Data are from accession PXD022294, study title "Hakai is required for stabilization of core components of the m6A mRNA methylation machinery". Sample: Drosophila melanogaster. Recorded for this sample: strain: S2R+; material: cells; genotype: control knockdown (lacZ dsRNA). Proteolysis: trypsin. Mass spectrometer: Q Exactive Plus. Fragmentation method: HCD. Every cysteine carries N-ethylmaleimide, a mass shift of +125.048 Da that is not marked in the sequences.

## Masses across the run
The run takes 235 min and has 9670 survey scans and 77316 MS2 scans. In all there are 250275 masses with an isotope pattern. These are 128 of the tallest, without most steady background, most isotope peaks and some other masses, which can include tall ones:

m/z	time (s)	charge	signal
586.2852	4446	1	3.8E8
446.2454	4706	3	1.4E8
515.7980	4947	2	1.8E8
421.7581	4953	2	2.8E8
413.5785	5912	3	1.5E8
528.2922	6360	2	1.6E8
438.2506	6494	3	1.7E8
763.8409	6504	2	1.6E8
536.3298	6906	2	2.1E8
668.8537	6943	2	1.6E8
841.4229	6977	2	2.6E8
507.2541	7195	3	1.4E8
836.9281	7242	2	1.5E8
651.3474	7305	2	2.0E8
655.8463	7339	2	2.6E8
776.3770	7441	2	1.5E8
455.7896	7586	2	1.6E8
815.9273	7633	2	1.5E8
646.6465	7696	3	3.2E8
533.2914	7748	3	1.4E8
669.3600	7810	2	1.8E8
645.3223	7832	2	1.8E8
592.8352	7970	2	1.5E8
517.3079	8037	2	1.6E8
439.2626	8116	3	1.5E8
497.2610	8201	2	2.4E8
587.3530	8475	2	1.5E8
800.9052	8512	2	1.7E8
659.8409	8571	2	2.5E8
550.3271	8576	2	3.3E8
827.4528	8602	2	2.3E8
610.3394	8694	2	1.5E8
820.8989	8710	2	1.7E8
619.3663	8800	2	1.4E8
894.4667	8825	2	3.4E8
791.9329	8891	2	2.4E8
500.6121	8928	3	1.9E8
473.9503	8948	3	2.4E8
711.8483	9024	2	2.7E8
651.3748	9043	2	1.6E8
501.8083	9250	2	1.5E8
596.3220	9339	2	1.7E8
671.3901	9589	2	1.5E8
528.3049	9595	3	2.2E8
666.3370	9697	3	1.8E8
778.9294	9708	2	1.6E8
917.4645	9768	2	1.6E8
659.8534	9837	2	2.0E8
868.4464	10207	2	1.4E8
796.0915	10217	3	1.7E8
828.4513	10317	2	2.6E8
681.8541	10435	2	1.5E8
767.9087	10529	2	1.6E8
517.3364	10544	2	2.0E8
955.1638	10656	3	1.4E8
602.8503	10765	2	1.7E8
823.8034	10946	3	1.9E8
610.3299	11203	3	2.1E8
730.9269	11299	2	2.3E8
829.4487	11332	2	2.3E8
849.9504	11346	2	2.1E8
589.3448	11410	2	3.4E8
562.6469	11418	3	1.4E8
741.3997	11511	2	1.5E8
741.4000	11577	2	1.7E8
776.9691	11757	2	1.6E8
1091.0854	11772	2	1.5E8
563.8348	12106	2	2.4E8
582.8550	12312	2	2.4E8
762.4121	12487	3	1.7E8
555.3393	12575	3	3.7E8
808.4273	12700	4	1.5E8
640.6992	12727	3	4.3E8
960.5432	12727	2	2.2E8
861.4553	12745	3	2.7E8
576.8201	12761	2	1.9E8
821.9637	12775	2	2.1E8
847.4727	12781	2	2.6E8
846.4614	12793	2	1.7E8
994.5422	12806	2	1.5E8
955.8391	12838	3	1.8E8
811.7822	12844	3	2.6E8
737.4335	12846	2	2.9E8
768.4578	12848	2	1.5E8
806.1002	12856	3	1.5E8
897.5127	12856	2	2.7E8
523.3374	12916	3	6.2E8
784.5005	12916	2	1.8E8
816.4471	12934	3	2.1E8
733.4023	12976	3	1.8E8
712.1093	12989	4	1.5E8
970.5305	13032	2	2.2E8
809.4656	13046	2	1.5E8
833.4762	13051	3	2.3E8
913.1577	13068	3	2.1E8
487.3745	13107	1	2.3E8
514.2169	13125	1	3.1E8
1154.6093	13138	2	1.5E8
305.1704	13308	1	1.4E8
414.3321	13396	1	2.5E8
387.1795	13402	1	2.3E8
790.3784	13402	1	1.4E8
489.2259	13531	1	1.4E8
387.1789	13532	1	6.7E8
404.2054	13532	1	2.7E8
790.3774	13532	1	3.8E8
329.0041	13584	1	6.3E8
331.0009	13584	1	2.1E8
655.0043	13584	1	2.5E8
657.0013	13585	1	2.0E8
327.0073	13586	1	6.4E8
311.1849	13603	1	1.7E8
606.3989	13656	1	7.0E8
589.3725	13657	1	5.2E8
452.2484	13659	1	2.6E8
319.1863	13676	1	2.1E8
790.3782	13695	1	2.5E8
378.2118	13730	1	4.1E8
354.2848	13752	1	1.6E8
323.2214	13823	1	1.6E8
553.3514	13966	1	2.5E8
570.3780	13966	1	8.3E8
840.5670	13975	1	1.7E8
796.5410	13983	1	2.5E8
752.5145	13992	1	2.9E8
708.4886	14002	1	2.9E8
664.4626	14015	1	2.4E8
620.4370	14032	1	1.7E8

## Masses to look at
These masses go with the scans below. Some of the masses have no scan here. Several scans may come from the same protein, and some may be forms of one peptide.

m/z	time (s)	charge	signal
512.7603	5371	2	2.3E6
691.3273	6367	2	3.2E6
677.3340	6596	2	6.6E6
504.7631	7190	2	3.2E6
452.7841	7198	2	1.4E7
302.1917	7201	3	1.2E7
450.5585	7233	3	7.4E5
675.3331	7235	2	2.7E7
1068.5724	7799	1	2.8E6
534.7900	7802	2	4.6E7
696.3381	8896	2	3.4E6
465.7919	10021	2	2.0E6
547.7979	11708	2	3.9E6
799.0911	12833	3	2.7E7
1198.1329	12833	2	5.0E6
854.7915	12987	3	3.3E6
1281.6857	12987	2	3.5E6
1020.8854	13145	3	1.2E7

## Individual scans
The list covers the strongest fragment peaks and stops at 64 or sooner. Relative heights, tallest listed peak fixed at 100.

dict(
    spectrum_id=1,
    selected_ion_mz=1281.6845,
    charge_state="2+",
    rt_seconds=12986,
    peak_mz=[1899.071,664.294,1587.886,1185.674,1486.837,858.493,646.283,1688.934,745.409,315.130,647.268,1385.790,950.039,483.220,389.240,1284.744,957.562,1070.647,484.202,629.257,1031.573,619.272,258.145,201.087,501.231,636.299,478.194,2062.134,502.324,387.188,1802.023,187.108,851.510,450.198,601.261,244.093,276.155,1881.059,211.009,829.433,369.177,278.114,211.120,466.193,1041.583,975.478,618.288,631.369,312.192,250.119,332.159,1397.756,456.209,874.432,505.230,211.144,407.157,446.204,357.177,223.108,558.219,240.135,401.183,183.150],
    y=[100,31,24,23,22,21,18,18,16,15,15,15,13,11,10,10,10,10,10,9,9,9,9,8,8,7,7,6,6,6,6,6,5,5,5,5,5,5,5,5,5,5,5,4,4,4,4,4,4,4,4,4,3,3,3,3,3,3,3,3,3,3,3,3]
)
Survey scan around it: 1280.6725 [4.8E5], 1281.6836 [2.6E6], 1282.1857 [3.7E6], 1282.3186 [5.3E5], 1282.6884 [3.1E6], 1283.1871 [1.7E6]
Candidate: SVAENYPLTTTTVDLVINEIIEK
Certainty: 99%
Also possible: none found
Source protein: Protein mini spindles (msps, Q9VEZ3)
Annotation: internal-PL-CO at 183.150, b2 at 187.108, internal-AE at 201.087, internal-PL at 211.144, b3-H2O at 240.135, internal-EN at 244.093, internal-NY-CO at 250.119, b3 at 258.145, y2 at 276.155, internal-NY at 278.114, internal-PLT at 312.192, internal-AEN at 315.130, internal-INE at 357.177, b4-H2O at 369.177, b4 at 387.188, y3 at 389.240, internal-ENY at 407.157, internal-AENY at 478.194, b5-H2O at 483.220, b5-NH3 at 484.202, b5 at 501.231, y4 at 502.324, y5 at 631.369, a6 at 636.299, b6-H2O at 646.283, b6-NH3 at 647.268, b6 at 664.294, y6 at 745.409, y7 at 858.493, b8 at 874.432, y17²⁺ at 950.039, y8 at 957.562, b9 at 975.478, y18²⁺ at 1031.573, y9 at 1070.647, y10 at 1185.674, y11 at 1284.744, y12 at 1385.790, y13 at 1486.837, y14 at 1587.886, y15 at 1688.934, y16 at 1802.023, y17-H2O at 1881.059, y17 at 1899.071, y18 at 2062.134

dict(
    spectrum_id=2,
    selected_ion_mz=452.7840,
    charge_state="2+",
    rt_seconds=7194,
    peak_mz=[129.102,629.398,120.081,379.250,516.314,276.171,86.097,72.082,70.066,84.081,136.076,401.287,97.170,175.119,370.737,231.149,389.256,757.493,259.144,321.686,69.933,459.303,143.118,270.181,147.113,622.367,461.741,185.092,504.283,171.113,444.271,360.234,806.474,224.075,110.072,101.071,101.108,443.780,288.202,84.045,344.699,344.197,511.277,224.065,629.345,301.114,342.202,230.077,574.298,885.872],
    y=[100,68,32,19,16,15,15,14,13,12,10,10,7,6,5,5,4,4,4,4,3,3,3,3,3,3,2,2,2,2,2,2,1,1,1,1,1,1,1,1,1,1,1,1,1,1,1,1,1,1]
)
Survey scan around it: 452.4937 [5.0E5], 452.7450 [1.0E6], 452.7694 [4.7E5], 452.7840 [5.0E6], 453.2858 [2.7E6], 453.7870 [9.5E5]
Candidate: FKLDIIR
Certainty: 98%
Also possible: none found
Source protein: Protein mini spindles (msps, Q9VEZ3)
Annotation: imm K-NH3 at 84.081, imm L/I at 86.097, imm K at 101.108, imm F at 120.081, y1 at 175.119, b2-NH3 at 259.144, b2 at 276.171, y2 at 288.202, internal-LDI at 342.202, y6-NH3²⁺ at 370.737, y6²⁺ at 379.250, b3 at 389.256, y3 at 401.287, p-H2O²⁺ at 443.780, p-NH3²⁺ at 444.271, b4 at 504.283, y4 at 516.314, y5 at 629.398, y6 at 757.493

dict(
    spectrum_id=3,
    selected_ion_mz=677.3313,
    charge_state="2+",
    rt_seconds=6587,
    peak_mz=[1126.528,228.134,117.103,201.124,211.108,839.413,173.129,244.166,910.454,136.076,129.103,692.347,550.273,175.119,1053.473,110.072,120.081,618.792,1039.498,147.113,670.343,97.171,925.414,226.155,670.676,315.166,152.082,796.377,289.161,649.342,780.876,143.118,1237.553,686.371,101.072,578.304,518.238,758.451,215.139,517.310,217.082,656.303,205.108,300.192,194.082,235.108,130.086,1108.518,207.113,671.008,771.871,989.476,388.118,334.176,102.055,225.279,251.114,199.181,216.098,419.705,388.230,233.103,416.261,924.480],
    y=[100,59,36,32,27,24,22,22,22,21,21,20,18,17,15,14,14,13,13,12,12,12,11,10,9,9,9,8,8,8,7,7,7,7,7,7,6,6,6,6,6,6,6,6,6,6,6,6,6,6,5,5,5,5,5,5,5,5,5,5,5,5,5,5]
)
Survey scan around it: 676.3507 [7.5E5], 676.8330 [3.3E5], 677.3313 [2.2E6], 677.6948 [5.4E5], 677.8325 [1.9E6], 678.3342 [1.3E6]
Candidate: VQSEAFNW(kyn)VNR
Certainty: 90%
Also possible: none found
Source protein: Protein mini spindles (msps, Q9VEZ3)
Annotation: imm Q at 101.072, imm E at 102.055, imm F at 120.081, y1 at 175.119, b2-NH3 at 211.108, internal-QS at 216.098, internal-SE at 217.082, b2 at 228.134, y2 at 289.161, b3 at 315.166, y3 at 388.230, internal-NW(kyn)VN at 518.238, y4 at 578.304, y10-H2O²⁺ at 618.792, y5 at 692.347, y6 at 839.413, y7 at 910.454, y8 at 1039.498, y9-H2O at 1108.518, y9 at 1126.528, y10-NH3 at 1237.553

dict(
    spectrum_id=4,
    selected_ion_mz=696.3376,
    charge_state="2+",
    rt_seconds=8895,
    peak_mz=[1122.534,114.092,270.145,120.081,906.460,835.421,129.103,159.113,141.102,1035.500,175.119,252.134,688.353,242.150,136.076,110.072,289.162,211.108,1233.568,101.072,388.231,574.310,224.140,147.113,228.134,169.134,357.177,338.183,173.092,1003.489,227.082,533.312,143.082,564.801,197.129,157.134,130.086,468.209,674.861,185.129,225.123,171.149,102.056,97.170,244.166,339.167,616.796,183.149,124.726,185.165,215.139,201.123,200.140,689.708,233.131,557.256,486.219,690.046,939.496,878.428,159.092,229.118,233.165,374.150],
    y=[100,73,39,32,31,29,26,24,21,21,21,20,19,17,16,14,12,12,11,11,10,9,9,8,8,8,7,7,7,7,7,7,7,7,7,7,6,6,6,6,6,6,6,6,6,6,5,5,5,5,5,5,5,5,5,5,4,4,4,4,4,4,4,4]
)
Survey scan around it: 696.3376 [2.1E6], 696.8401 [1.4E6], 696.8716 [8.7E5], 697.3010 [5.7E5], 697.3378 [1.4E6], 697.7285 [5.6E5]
Against scan 3, this peptide measures about 38.01 Da heavier. The peaks in common include that scan's y1, y2 and y3.
Candidate: (ac)-VQSEAFNWVNR
Certainty: 85%
Also possible: none of these (confidence 15%)
Source protein: Protein mini spindles (msps, Q9VEZ3)
Annotation: imm Q at 101.072, imm E at 102.056, a1 at 114.092, imm F at 120.081, imm W at 159.092, y1 at 175.119, a2 at 242.150, b2-H2O at 252.134, b2 at 270.145, y2 at 289.162, b3-H2O at 339.167, b3 at 357.177, y3 at 388.231, b4-H2O at 468.209, b4 at 486.219, b5 at 557.256, y4 at 574.310, y10-H2O²⁺ at 616.796, y5 at 688.353, y6 at 835.421, y7 at 906.460, y8 at 1035.500, y9 at 1122.534, y10-NH3 at 1233.568

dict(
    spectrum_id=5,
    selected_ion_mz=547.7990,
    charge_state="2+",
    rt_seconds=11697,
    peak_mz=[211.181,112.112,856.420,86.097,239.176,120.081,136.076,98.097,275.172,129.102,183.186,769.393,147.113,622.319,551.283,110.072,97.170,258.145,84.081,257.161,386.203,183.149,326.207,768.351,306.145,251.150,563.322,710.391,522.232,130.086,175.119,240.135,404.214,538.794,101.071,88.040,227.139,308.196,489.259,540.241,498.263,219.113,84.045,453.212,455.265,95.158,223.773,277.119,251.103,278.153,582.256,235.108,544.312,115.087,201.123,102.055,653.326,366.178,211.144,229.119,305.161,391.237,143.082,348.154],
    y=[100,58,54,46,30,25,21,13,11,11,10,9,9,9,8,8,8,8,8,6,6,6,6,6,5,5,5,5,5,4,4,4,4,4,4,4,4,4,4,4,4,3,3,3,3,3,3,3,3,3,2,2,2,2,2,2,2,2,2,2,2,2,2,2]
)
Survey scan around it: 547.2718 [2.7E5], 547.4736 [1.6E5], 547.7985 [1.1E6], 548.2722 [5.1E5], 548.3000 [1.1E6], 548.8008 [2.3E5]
Candidate: (+26)-VLSFAFEQK
Certainty: 80%
Also possible: none of these (confidence 20%)
Source protein: Protein mini spindles (msps, Q9VEZ3), if the peptide is right
Annotation: imm E-H2O at 84.045, imm K-NH3 at 84.081, imm L/I at 86.097, a1 at 98.097, imm Q at 101.071, imm E at 102.055, imm F at 120.081, y1-H2O at 129.102, y1-NH3 at 130.086, y1 at 147.113, internal-LS at 201.123, a2 at 211.181, internal-FA at 219.113, internal-SF at 235.108, b2 at 239.176, y2-H2O at 257.161, y2-NH3 at 258.145, y2 at 275.172, internal-FE at 277.119, internal-SFA at 306.145, b3-H2O at 308.196, b3 at 326.207, internal-AFE at 348.154, y3-H2O at 386.203, y3 at 404.214, internal-SFAF at 453.212, b4-H2O at 455.265, p-H2O²⁺ at 538.794, b5 at 544.312, y4 at 551.283, y5 at 622.319, y6 at 769.393, y7 at 856.420

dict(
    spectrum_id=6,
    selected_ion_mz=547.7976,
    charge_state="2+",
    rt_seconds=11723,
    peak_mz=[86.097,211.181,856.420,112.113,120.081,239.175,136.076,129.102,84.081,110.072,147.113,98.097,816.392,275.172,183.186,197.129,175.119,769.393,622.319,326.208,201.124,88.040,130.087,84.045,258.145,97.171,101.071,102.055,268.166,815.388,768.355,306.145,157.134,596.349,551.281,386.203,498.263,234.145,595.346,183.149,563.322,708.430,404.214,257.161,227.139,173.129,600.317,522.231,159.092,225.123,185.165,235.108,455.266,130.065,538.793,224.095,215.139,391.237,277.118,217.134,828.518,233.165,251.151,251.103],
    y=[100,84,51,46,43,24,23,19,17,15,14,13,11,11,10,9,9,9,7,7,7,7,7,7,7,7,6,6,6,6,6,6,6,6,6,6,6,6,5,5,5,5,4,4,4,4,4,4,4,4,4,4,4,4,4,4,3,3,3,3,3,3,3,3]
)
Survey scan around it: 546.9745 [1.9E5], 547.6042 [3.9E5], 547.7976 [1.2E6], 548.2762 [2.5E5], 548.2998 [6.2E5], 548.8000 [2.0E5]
Candidate: (+26)-VLSFAFEQK
Certainty: 85%
Also possible: none of these (confidence 15%)
Source protein: Protein mini spindles (msps, Q9VEZ3)
Annotation: imm E-H2O at 84.045, imm K-NH3 at 84.081, imm L/I at 86.097, a1 at 98.097, imm Q at 101.071, imm E at 102.055, imm F at 120.081, y1-H2O at 129.102, y1-NH3 at 130.087, y1 at 147.113, internal-LS-CO at 173.129, internal-LS at 201.124, a2 at 211.181, internal-SF at 235.108, b2 at 239.175, y2-H2O at 257.161, y2-NH3 at 258.145, y2 at 275.172, internal-FE at 277.118, internal-SFA at 306.145, b3 at 326.208, y3-H2O at 386.203, y3 at 404.214, b4-H2O at 455.266, p-H2O²⁺ at 538.793, y4 at 551.281, y5 at 622.319, y6 at 769.393, y7 at 856.420

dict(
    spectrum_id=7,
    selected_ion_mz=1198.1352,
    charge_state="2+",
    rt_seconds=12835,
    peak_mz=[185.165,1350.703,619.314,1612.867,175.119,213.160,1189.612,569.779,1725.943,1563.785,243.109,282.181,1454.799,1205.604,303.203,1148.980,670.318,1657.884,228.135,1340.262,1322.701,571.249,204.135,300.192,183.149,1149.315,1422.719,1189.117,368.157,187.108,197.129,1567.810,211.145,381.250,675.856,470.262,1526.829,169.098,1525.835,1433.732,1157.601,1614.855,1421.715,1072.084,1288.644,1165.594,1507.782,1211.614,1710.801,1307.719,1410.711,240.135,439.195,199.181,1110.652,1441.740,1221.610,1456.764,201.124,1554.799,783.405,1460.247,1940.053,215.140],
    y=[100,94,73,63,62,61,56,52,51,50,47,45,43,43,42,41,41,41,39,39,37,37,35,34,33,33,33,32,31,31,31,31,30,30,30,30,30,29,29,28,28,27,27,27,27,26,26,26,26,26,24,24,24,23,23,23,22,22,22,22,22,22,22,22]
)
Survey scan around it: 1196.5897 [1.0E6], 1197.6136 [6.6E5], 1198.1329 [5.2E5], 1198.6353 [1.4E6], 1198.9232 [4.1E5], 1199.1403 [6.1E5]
Candidate: NGAAAADVLSAFAEATKLEYVVGK
Certainty: 90%
Also possible: none found
Source protein: Protein mini spindles (msps, Q9VEZ3)
Annotation: y2-NH3 at 187.108, y2 at 204.135, b3 at 243.109, internal-VLS-H2O at 282.181, internal-VLS at 300.192, y3 at 303.203, b5-NH3 at 368.157, b6-NH3 at 439.195, b7 at 571.249, b8 at 670.318, b9 at 783.405, p-H2O²⁺ at 1189.117, p-NH3²⁺ at 1189.612, y12 at 1307.719, y13 at 1454.799, y14 at 1525.835, y14 M+1 at 1526.829, y15 at 1612.867, y16 at 1725.943, y18 at 1940.053

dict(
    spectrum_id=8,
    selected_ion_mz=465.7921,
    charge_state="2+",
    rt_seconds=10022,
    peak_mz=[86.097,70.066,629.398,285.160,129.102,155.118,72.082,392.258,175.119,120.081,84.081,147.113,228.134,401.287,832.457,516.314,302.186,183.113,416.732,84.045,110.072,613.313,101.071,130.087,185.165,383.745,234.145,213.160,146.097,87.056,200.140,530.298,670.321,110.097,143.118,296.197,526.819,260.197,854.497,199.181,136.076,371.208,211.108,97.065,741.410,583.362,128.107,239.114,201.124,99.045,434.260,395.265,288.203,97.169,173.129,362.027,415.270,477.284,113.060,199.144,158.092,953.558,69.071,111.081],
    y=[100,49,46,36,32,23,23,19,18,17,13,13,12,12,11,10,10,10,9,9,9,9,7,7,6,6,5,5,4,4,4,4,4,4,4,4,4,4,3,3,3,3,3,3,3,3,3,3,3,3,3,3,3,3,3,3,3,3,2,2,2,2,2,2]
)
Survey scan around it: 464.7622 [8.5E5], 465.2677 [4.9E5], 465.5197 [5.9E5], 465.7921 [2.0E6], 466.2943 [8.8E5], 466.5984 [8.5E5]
Against scan 2, this peptide measures about 26.02 Da heavier. The peaks in common include that scan's y1, y2, y3, y4 and y5. Shifted by that mass: scan 2's b2 to 302.186, b3 to 415.270, b4 to 530.298.
Candidate: (+26)-FKLDIIR
Certainty: 50%
Also possible: none of these (confidence 50%)
Source protein: Protein mini spindles (msps, Q9VEZ3), if the peptide is right
Annotation: imm K-NH3 at 84.081, imm L/I at 86.097, imm F at 120.081, a1 at 146.097, y1-NH3 at 158.092, y1 at 175.119, b2-NH3 at 285.160, y2 at 288.203, b2 at 302.186, y3 at 401.287, b3 at 415.270, y4 at 516.314, b4 at 530.298, y5 at 629.398

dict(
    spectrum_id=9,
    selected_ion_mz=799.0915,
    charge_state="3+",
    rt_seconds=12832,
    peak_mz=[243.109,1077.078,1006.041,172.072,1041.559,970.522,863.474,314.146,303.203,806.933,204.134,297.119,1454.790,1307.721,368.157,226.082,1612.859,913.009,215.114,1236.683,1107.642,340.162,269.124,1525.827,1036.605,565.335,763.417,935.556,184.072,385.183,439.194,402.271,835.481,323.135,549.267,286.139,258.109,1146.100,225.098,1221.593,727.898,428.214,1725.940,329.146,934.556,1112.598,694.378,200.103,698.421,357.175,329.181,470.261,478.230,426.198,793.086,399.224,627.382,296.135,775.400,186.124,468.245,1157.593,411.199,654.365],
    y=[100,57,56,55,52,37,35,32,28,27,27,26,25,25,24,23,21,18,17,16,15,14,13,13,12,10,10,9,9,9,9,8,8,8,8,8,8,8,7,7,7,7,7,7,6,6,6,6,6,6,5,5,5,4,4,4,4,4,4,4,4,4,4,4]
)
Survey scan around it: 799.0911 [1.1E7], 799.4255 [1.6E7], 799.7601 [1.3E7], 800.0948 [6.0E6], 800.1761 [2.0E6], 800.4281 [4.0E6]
The same neutral mass as scan 7, at another charge and at about the same time. The peaks in common include scan 7's b3, y2, y3, y12, y13, y14, y15 and y16.
Candidate: NGAAAADVLSAFAEATKLEYVVGK
Certainty: 99%
Also possible: none found
Source protein: Protein mini spindles (msps, Q9VEZ3)
Annotation: b2 at 172.072, y2-H2O at 186.124, internal-GAA at 200.103, y2 at 204.134, a3 at 215.114, b3-H2O at 225.098, b3-NH3 at 226.082, b3 at 243.109, internal-AAD at 258.109, internal-ADV at 286.139, b4-H2O at 296.135, b4-NH3 at 297.119, y3 at 303.203, b4 at 314.146, internal-AAAD at 329.146, internal-AADV at 357.175, b5-NH3 at 368.157, b5 at 385.183, internal-ADVL at 399.224, y4 at 402.271, b6-NH3 at 439.194, y5 at 565.335, y12²⁺ at 654.365, y6 at 694.378, y13²⁺ at 727.898, y14²⁺ at 763.417, p-H2O³⁺ at 793.086, y15²⁺ at 806.933, y16²⁺ at 863.474, y17²⁺ at 913.009, y8 at 935.556, y18²⁺ at 970.522, y19²⁺ at 1006.041, y9 at 1036.605, y20²⁺ at 1041.559, y21²⁺ at 1077.078, y10 at 1107.642, y22²⁺ at 1112.598, y11 at 1236.683, y12 at 1307.721, y13 at 1454.790, y14 at 1525.827, y15 at 1612.859, y16 at 1725.940

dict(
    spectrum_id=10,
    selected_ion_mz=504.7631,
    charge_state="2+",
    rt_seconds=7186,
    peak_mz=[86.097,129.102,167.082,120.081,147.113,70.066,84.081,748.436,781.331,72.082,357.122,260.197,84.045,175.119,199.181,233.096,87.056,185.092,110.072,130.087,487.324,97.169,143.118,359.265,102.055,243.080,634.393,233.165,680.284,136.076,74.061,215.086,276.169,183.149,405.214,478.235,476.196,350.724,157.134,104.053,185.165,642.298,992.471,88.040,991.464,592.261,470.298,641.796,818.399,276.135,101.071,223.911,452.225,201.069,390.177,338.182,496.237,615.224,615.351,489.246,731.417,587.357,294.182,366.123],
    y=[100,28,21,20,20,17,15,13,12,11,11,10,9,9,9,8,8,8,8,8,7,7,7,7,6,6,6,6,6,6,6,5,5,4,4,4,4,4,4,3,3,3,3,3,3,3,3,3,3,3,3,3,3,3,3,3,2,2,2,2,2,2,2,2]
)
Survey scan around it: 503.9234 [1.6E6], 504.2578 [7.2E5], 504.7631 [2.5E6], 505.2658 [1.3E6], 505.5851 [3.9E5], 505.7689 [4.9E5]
Candidate: EMNFQVLK
Certainty: 99%
Also possible: none found
Source protein: Protein mini spindles (msps, Q9VEZ3)
Annotation: imm V at 72.082, imm E-H2O at 84.045, imm K-NH3 at 84.081, imm L/I at 86.097, imm N at 87.056, imm Q at 101.071, a1 at 102.055, imm M at 104.053, imm F at 120.081, y1-H2O at 129.102, y1-NH3 at 130.087, y1 at 147.113, a2 at 233.096, b2-H2O at 243.080, y2 at 260.197, internal-FQ at 276.135, b3-H2O at 357.122, y3 at 359.265, internal-NFQ at 390.177, y4-NH3 at 470.298, y4 at 487.324, internal-NFQV at 489.246, y5 at 634.393, y6-NH3 at 731.417, y6 at 748.436
Probably co-isolated: LFKEPITCNYR/3 at m/z 503.59, with y1 at 175.119, y2 at 338.182, y3 at 452.225, b5 at 615.351, y4 at 680.284, y5 at 781.331, y7 at 991.464

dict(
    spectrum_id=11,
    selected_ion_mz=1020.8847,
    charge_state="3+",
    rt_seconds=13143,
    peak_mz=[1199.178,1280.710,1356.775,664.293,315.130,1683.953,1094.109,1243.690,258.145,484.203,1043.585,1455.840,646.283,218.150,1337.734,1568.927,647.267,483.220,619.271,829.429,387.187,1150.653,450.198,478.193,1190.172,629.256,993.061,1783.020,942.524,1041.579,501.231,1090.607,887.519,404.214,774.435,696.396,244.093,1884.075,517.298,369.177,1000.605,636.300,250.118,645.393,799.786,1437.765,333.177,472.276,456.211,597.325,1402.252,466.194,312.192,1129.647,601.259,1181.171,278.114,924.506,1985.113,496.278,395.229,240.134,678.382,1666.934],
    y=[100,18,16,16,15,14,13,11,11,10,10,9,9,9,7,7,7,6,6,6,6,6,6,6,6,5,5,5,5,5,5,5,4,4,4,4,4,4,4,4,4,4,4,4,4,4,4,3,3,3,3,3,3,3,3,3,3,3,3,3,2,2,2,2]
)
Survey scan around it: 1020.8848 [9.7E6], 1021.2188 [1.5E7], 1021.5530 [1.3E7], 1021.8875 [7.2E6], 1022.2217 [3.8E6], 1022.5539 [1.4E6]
Against scan 1, this peptide measures about 498.28 Da heavier. Recurring here: that scan's b3, b4, b5 and b6. Shifted by that mass: that scan's y2 to 774.435 (y7 here), y3 to 887.519 (y8 here), y4 to 1000.605 (y9 here), y5 to 1129.647 (y10 here), y6 to 1243.690 (y11 here).
Candidate: SVAENYPLTTTTVDLVINEIIEKLADAK
Certainty: 99%
Also possible: none found
Source protein: Protein mini spindles (msps, Q9VEZ3)
Annotation: y2 at 218.150, b3-H2O at 240.134, internal-EN at 244.093, internal-NY-CO at 250.118, b3 at 258.145, internal-NY at 278.114, internal-PLT at 312.192, internal-AEN at 315.130, y3 at 333.177, b4-H2O at 369.177, b4 at 387.187, y4 at 404.214, internal-AENY at 478.193, b5-H2O at 483.220, b5-NH3 at 484.203, b5 at 501.231, y5 at 517.298, a6 at 636.300, y6 at 645.393, b6-H2O at 646.283, b6-NH3 at 647.267, b6 at 664.293, y7 at 774.435, y8 at 887.519, y18²⁺ at 993.061, y9 at 1000.605, y19²⁺ at 1043.585, y20²⁺ at 1094.109, y10 at 1129.647, y21²⁺ at 1150.653, y22-H2O²⁺ at 1190.172, y22²⁺ at 1199.178, y11 at 1243.690, y23²⁺ at 1280.710, y24²⁺ at 1337.734, y12 at 1356.775, y25²⁺ at 1402.252, y26²⁺ at 1437.765, y13 at 1455.840, y14 at 1568.927, y15-NH3 at 1666.934, y15 at 1683.953, y16 at 1783.020, y17 at 1884.075, y18 at 1985.113

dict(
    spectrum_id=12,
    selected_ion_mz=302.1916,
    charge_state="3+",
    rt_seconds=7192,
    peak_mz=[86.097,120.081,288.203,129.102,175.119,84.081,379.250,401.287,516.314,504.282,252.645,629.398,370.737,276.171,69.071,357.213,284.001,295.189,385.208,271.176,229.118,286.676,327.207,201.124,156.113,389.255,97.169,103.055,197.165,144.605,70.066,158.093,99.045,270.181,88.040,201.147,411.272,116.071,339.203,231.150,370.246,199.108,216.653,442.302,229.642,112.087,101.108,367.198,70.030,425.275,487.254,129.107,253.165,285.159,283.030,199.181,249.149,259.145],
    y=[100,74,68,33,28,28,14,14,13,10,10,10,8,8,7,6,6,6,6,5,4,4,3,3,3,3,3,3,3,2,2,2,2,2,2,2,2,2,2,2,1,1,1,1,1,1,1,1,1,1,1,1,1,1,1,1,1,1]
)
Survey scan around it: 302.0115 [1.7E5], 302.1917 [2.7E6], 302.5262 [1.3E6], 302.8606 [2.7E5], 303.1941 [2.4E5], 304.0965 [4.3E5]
Same neutral mass as scan 2, at another charge and at about the same time. The peaks in common include scan 2's b3, b4, y1, y2, y3, y4, y5 and y6²⁺.
Candidate: FKLDIIR
Certainty: 98%
Also possible: none found
Source protein: Protein mini spindles (msps, Q9VEZ3)
Annotation: imm K-NH3 at 84.081, imm L/I at 86.097, imm D at 88.040, imm K at 101.108, imm R-NH3 at 112.087, imm F at 120.081, y2²⁺ at 144.605, y1-NH3 at 158.093, y1 at 175.119, internal-LD-CO at 201.124, y3²⁺ at 201.147, internal-LD at 229.118, b4²⁺ at 252.645, b2-NH3 at 259.145, y2-NH3 at 271.176, b2 at 276.171, y2 at 288.203, b6-NH3²⁺ at 357.213, y6-H2O²⁺ at 370.246, y6-NH3²⁺ at 370.737, y6²⁺ at 379.250, b3 at 389.255, y3 at 401.287, b4-NH3 at 487.254, b4 at 504.282, y4 at 516.314, y5 at 629.398

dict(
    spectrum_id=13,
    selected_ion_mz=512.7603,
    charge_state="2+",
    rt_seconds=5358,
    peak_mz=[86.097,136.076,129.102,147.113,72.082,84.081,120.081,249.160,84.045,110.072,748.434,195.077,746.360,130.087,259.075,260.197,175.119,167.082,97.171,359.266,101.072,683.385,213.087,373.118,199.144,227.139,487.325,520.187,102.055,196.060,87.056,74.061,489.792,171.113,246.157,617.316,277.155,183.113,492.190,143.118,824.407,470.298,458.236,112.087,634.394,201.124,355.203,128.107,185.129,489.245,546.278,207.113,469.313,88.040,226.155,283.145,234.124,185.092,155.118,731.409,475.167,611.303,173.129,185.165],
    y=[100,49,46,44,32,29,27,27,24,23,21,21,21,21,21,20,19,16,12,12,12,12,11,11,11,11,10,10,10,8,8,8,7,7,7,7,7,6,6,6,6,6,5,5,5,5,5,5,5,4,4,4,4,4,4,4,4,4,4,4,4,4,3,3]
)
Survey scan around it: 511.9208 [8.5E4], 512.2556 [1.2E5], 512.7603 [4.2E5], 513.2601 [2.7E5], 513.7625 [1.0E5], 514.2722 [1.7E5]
Against scan 10, the neutral mass is about 15.99 Da heavier. Recurring here: scan 10's y1, y2, y3, y4, y5 and y6.
Candidate: EM(ox)NFQVLK
Certainty: 99%
Also possible: none found
Source protein: Protein mini spindles (msps, Q9VEZ3)
Annotation: imm V at 72.082, imm E-H2O at 84.045, imm K-NH3 at 84.081, imm L/I at 86.097, imm N at 87.056, imm Q at 101.072, a1 at 102.055, imm F at 120.081, y1-H2O at 129.102, y1-NH3 at 130.087, y1 at 147.113, b2-CH4SO at 213.087, b2-H2O at 259.075, y2 at 260.197, y3 at 359.266, b3-H2O at 373.118, y4-H2O at 469.313, y4-NH3 at 470.298, y4 at 487.325, internal-NFQV at 489.245, b4-H2O at 520.187, y5 at 634.394, y6-NH3 at 731.409, y6 at 748.434

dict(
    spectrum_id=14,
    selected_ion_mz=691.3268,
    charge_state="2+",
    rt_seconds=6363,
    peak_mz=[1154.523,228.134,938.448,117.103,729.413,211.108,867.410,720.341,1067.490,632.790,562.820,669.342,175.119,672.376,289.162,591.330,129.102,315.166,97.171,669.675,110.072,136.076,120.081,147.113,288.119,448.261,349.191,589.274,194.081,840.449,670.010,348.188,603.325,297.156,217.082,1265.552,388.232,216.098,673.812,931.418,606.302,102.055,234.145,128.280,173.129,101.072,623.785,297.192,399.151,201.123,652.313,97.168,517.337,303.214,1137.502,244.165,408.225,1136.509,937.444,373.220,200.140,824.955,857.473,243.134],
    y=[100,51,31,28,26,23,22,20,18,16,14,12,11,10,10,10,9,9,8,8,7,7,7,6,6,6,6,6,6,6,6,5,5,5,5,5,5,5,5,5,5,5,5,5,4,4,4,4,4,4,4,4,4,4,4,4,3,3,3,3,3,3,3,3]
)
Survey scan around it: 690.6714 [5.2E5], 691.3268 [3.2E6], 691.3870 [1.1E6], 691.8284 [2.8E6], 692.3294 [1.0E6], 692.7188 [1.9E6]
Relative to scan 4, this peptide measures about 10.02 Da lighter. Recurring here: that scan's y1, y2 and y3.
Candidate: VQSEAFNW(diox)VNR
Certainty: 90%
Also possible: none found
Source protein: Protein mini spindles (msps, Q9VEZ3)
Annotation: imm Q at 101.072, imm E at 102.055, imm F at 120.081, y1 at 175.119, a2 at 200.140, b2-NH3 at 211.108, internal-QS at 216.098, internal-SE at 217.082, b2 at 228.134, internal-SEA at 288.119, y2 at 289.162, b3-H2O at 297.156, b3 at 315.166, y3 at 388.232, y4-NH3 at 589.274, y4 at 606.302, y10-H2O²⁺ at 632.790, y5 at 720.341, y6 at 867.410, y7 at 938.448, y8 at 1067.490, y9-H2O at 1136.509, y9-NH3 at 1137.502, y9 at 1154.523, y10-NH3 at 1265.552

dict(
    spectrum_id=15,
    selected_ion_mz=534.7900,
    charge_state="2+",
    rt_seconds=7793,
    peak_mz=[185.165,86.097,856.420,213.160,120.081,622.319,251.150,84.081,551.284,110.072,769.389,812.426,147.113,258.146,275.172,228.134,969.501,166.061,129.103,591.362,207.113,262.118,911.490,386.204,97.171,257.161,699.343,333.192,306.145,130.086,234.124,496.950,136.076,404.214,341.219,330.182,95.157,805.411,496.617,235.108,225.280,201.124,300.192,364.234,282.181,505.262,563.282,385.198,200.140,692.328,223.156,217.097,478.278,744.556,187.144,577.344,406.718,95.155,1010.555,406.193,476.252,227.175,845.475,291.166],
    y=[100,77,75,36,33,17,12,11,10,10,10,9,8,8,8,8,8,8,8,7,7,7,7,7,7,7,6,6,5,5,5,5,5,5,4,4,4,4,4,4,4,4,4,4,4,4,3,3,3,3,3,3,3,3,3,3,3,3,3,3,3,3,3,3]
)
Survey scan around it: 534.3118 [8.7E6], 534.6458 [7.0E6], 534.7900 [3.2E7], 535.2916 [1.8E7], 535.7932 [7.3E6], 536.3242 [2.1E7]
Compared with scan 6, the neutral mass is about 26.02 Da lighter. Recurring here: that scan's y1, y2, y3, y4, y5, y6 and y7. Moved by the same mass: scan 6's b2 to 213.160, b3 to 300.192.
Candidate: VLSFAFEQK
Certainty: 99%
Also possible: none found
Source protein: Protein mini spindles (msps, Q9VEZ3)
Annotation: imm K-NH3 at 84.081, imm L/I at 86.097, imm F at 120.081, y1-H2O at 129.103, y1-NH3 at 130.086, y1 at 147.113, a2 at 185.165, internal-LS at 201.124, internal-SF-CO at 207.113, b2 at 213.160, internal-SF-H2O at 217.097, internal-SF at 235.108, y2-H2O at 257.161, y2-NH3 at 258.146, y2 at 275.172, b3-H2O at 282.181, b3 at 300.192, internal-SFA at 306.145, y6²⁺ at 385.198, y3-H2O at 386.204, y3 at 404.214, y8-H2O²⁺ at 476.252, y4 at 551.284, y5 at 622.319, y6 at 769.389, y7 at 856.420, y8 at 969.501

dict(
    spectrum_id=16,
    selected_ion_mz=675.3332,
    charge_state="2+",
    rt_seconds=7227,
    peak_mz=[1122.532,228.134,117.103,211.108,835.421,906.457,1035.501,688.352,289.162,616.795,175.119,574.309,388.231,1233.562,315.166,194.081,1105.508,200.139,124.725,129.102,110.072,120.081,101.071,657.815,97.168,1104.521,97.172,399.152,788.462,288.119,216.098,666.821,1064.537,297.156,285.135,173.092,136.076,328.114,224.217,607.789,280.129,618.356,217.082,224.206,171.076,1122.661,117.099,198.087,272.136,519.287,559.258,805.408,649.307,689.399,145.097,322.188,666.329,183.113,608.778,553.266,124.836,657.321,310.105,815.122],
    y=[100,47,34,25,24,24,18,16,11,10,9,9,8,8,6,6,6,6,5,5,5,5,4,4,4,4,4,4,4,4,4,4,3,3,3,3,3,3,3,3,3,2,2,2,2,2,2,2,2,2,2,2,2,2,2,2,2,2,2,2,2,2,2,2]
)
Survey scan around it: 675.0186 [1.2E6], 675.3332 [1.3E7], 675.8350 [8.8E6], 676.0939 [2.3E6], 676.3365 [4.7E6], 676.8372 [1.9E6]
Relative to scan 3, this peptide measures about 4.00 Da lighter. Shared peaks include that scan's b2, b3, y1, y2 and y3. Moved by the same mass: scan 3's y4 to 574.309, y5 to 688.352, y6 to 835.421, y7 to 906.457, y8 to 1035.501.
Candidate: VQSEAFNWVNR
Certainty: 99%
Also possible: none found
Source protein: Protein mini spindles (msps, Q9VEZ3)
Annotation: imm Q at 101.071, imm F at 120.081, y1 at 175.119, internal-QS-H2O at 198.087, a2 at 200.139, b2-NH3 at 211.108, internal-QS at 216.098, internal-SE at 217.082, b2 at 228.134, y2-NH3 at 272.136, internal-SEA at 288.119, y2 at 289.162, b3-H2O at 297.156, b3 at 315.166, y3 at 388.231, y4 at 574.309, y10-H2O²⁺ at 616.795, p-H2O²⁺ at 666.329, p-NH3²⁺ at 666.821, y5 at 688.352, y6 at 835.421, y7 at 906.457, y8 at 1035.501, y9-H2O at 1104.521, y9-NH3 at 1105.508, y9 at 1122.532, y10-NH3 at 1233.562

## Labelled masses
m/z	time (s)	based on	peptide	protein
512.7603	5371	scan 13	EM(ox)NFQVLK	msps
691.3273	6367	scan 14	VQSEAFNW(diox)VNR	msps
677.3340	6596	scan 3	VQSEAFNW(kyn)VNR	msps
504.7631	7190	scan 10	EMNFQVLK	msps
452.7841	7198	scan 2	FKLDIIR	msps
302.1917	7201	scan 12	FKLDIIR	msps
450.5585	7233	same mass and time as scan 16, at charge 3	VQSEAFNWVNR	msps
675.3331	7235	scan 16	VQSEAFNWVNR	msps
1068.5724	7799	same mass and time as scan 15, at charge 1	VLSFAFEQK	msps
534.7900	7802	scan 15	VLSFAFEQK	msps
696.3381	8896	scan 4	(ac)-VQSEAFNWVNR	msps
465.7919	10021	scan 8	(+26)-FKLDIIR (uncertain)	msps, if the peptide is right
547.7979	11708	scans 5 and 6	(+26)-VLSFAFEQK	msps
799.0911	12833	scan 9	NGAAAADVLSAFAEATKLEYVVGK	msps
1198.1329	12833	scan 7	NGAAAADVLSAFAEATKLEYVVGK	msps
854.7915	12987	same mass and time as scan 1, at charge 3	SVAENYPLTTTTVDLVINEIIEK	msps
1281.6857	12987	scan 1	SVAENYPLTTTTVDLVINEIIEK	msps
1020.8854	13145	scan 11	SVAENYPLTTTTVDLVINEIIEKLADAK	msps

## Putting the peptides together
- Scans 1, 2, 3, 4, 6, 7, 9, 10, 11, 12, 13, 14, 15 and 16: 7 peptides of Protein mini spindles (msps, Q9VEZ3). These scans cover residues 647-722 and 726-736 of its 2042 residues. Scans 5 and 8 may belong here too.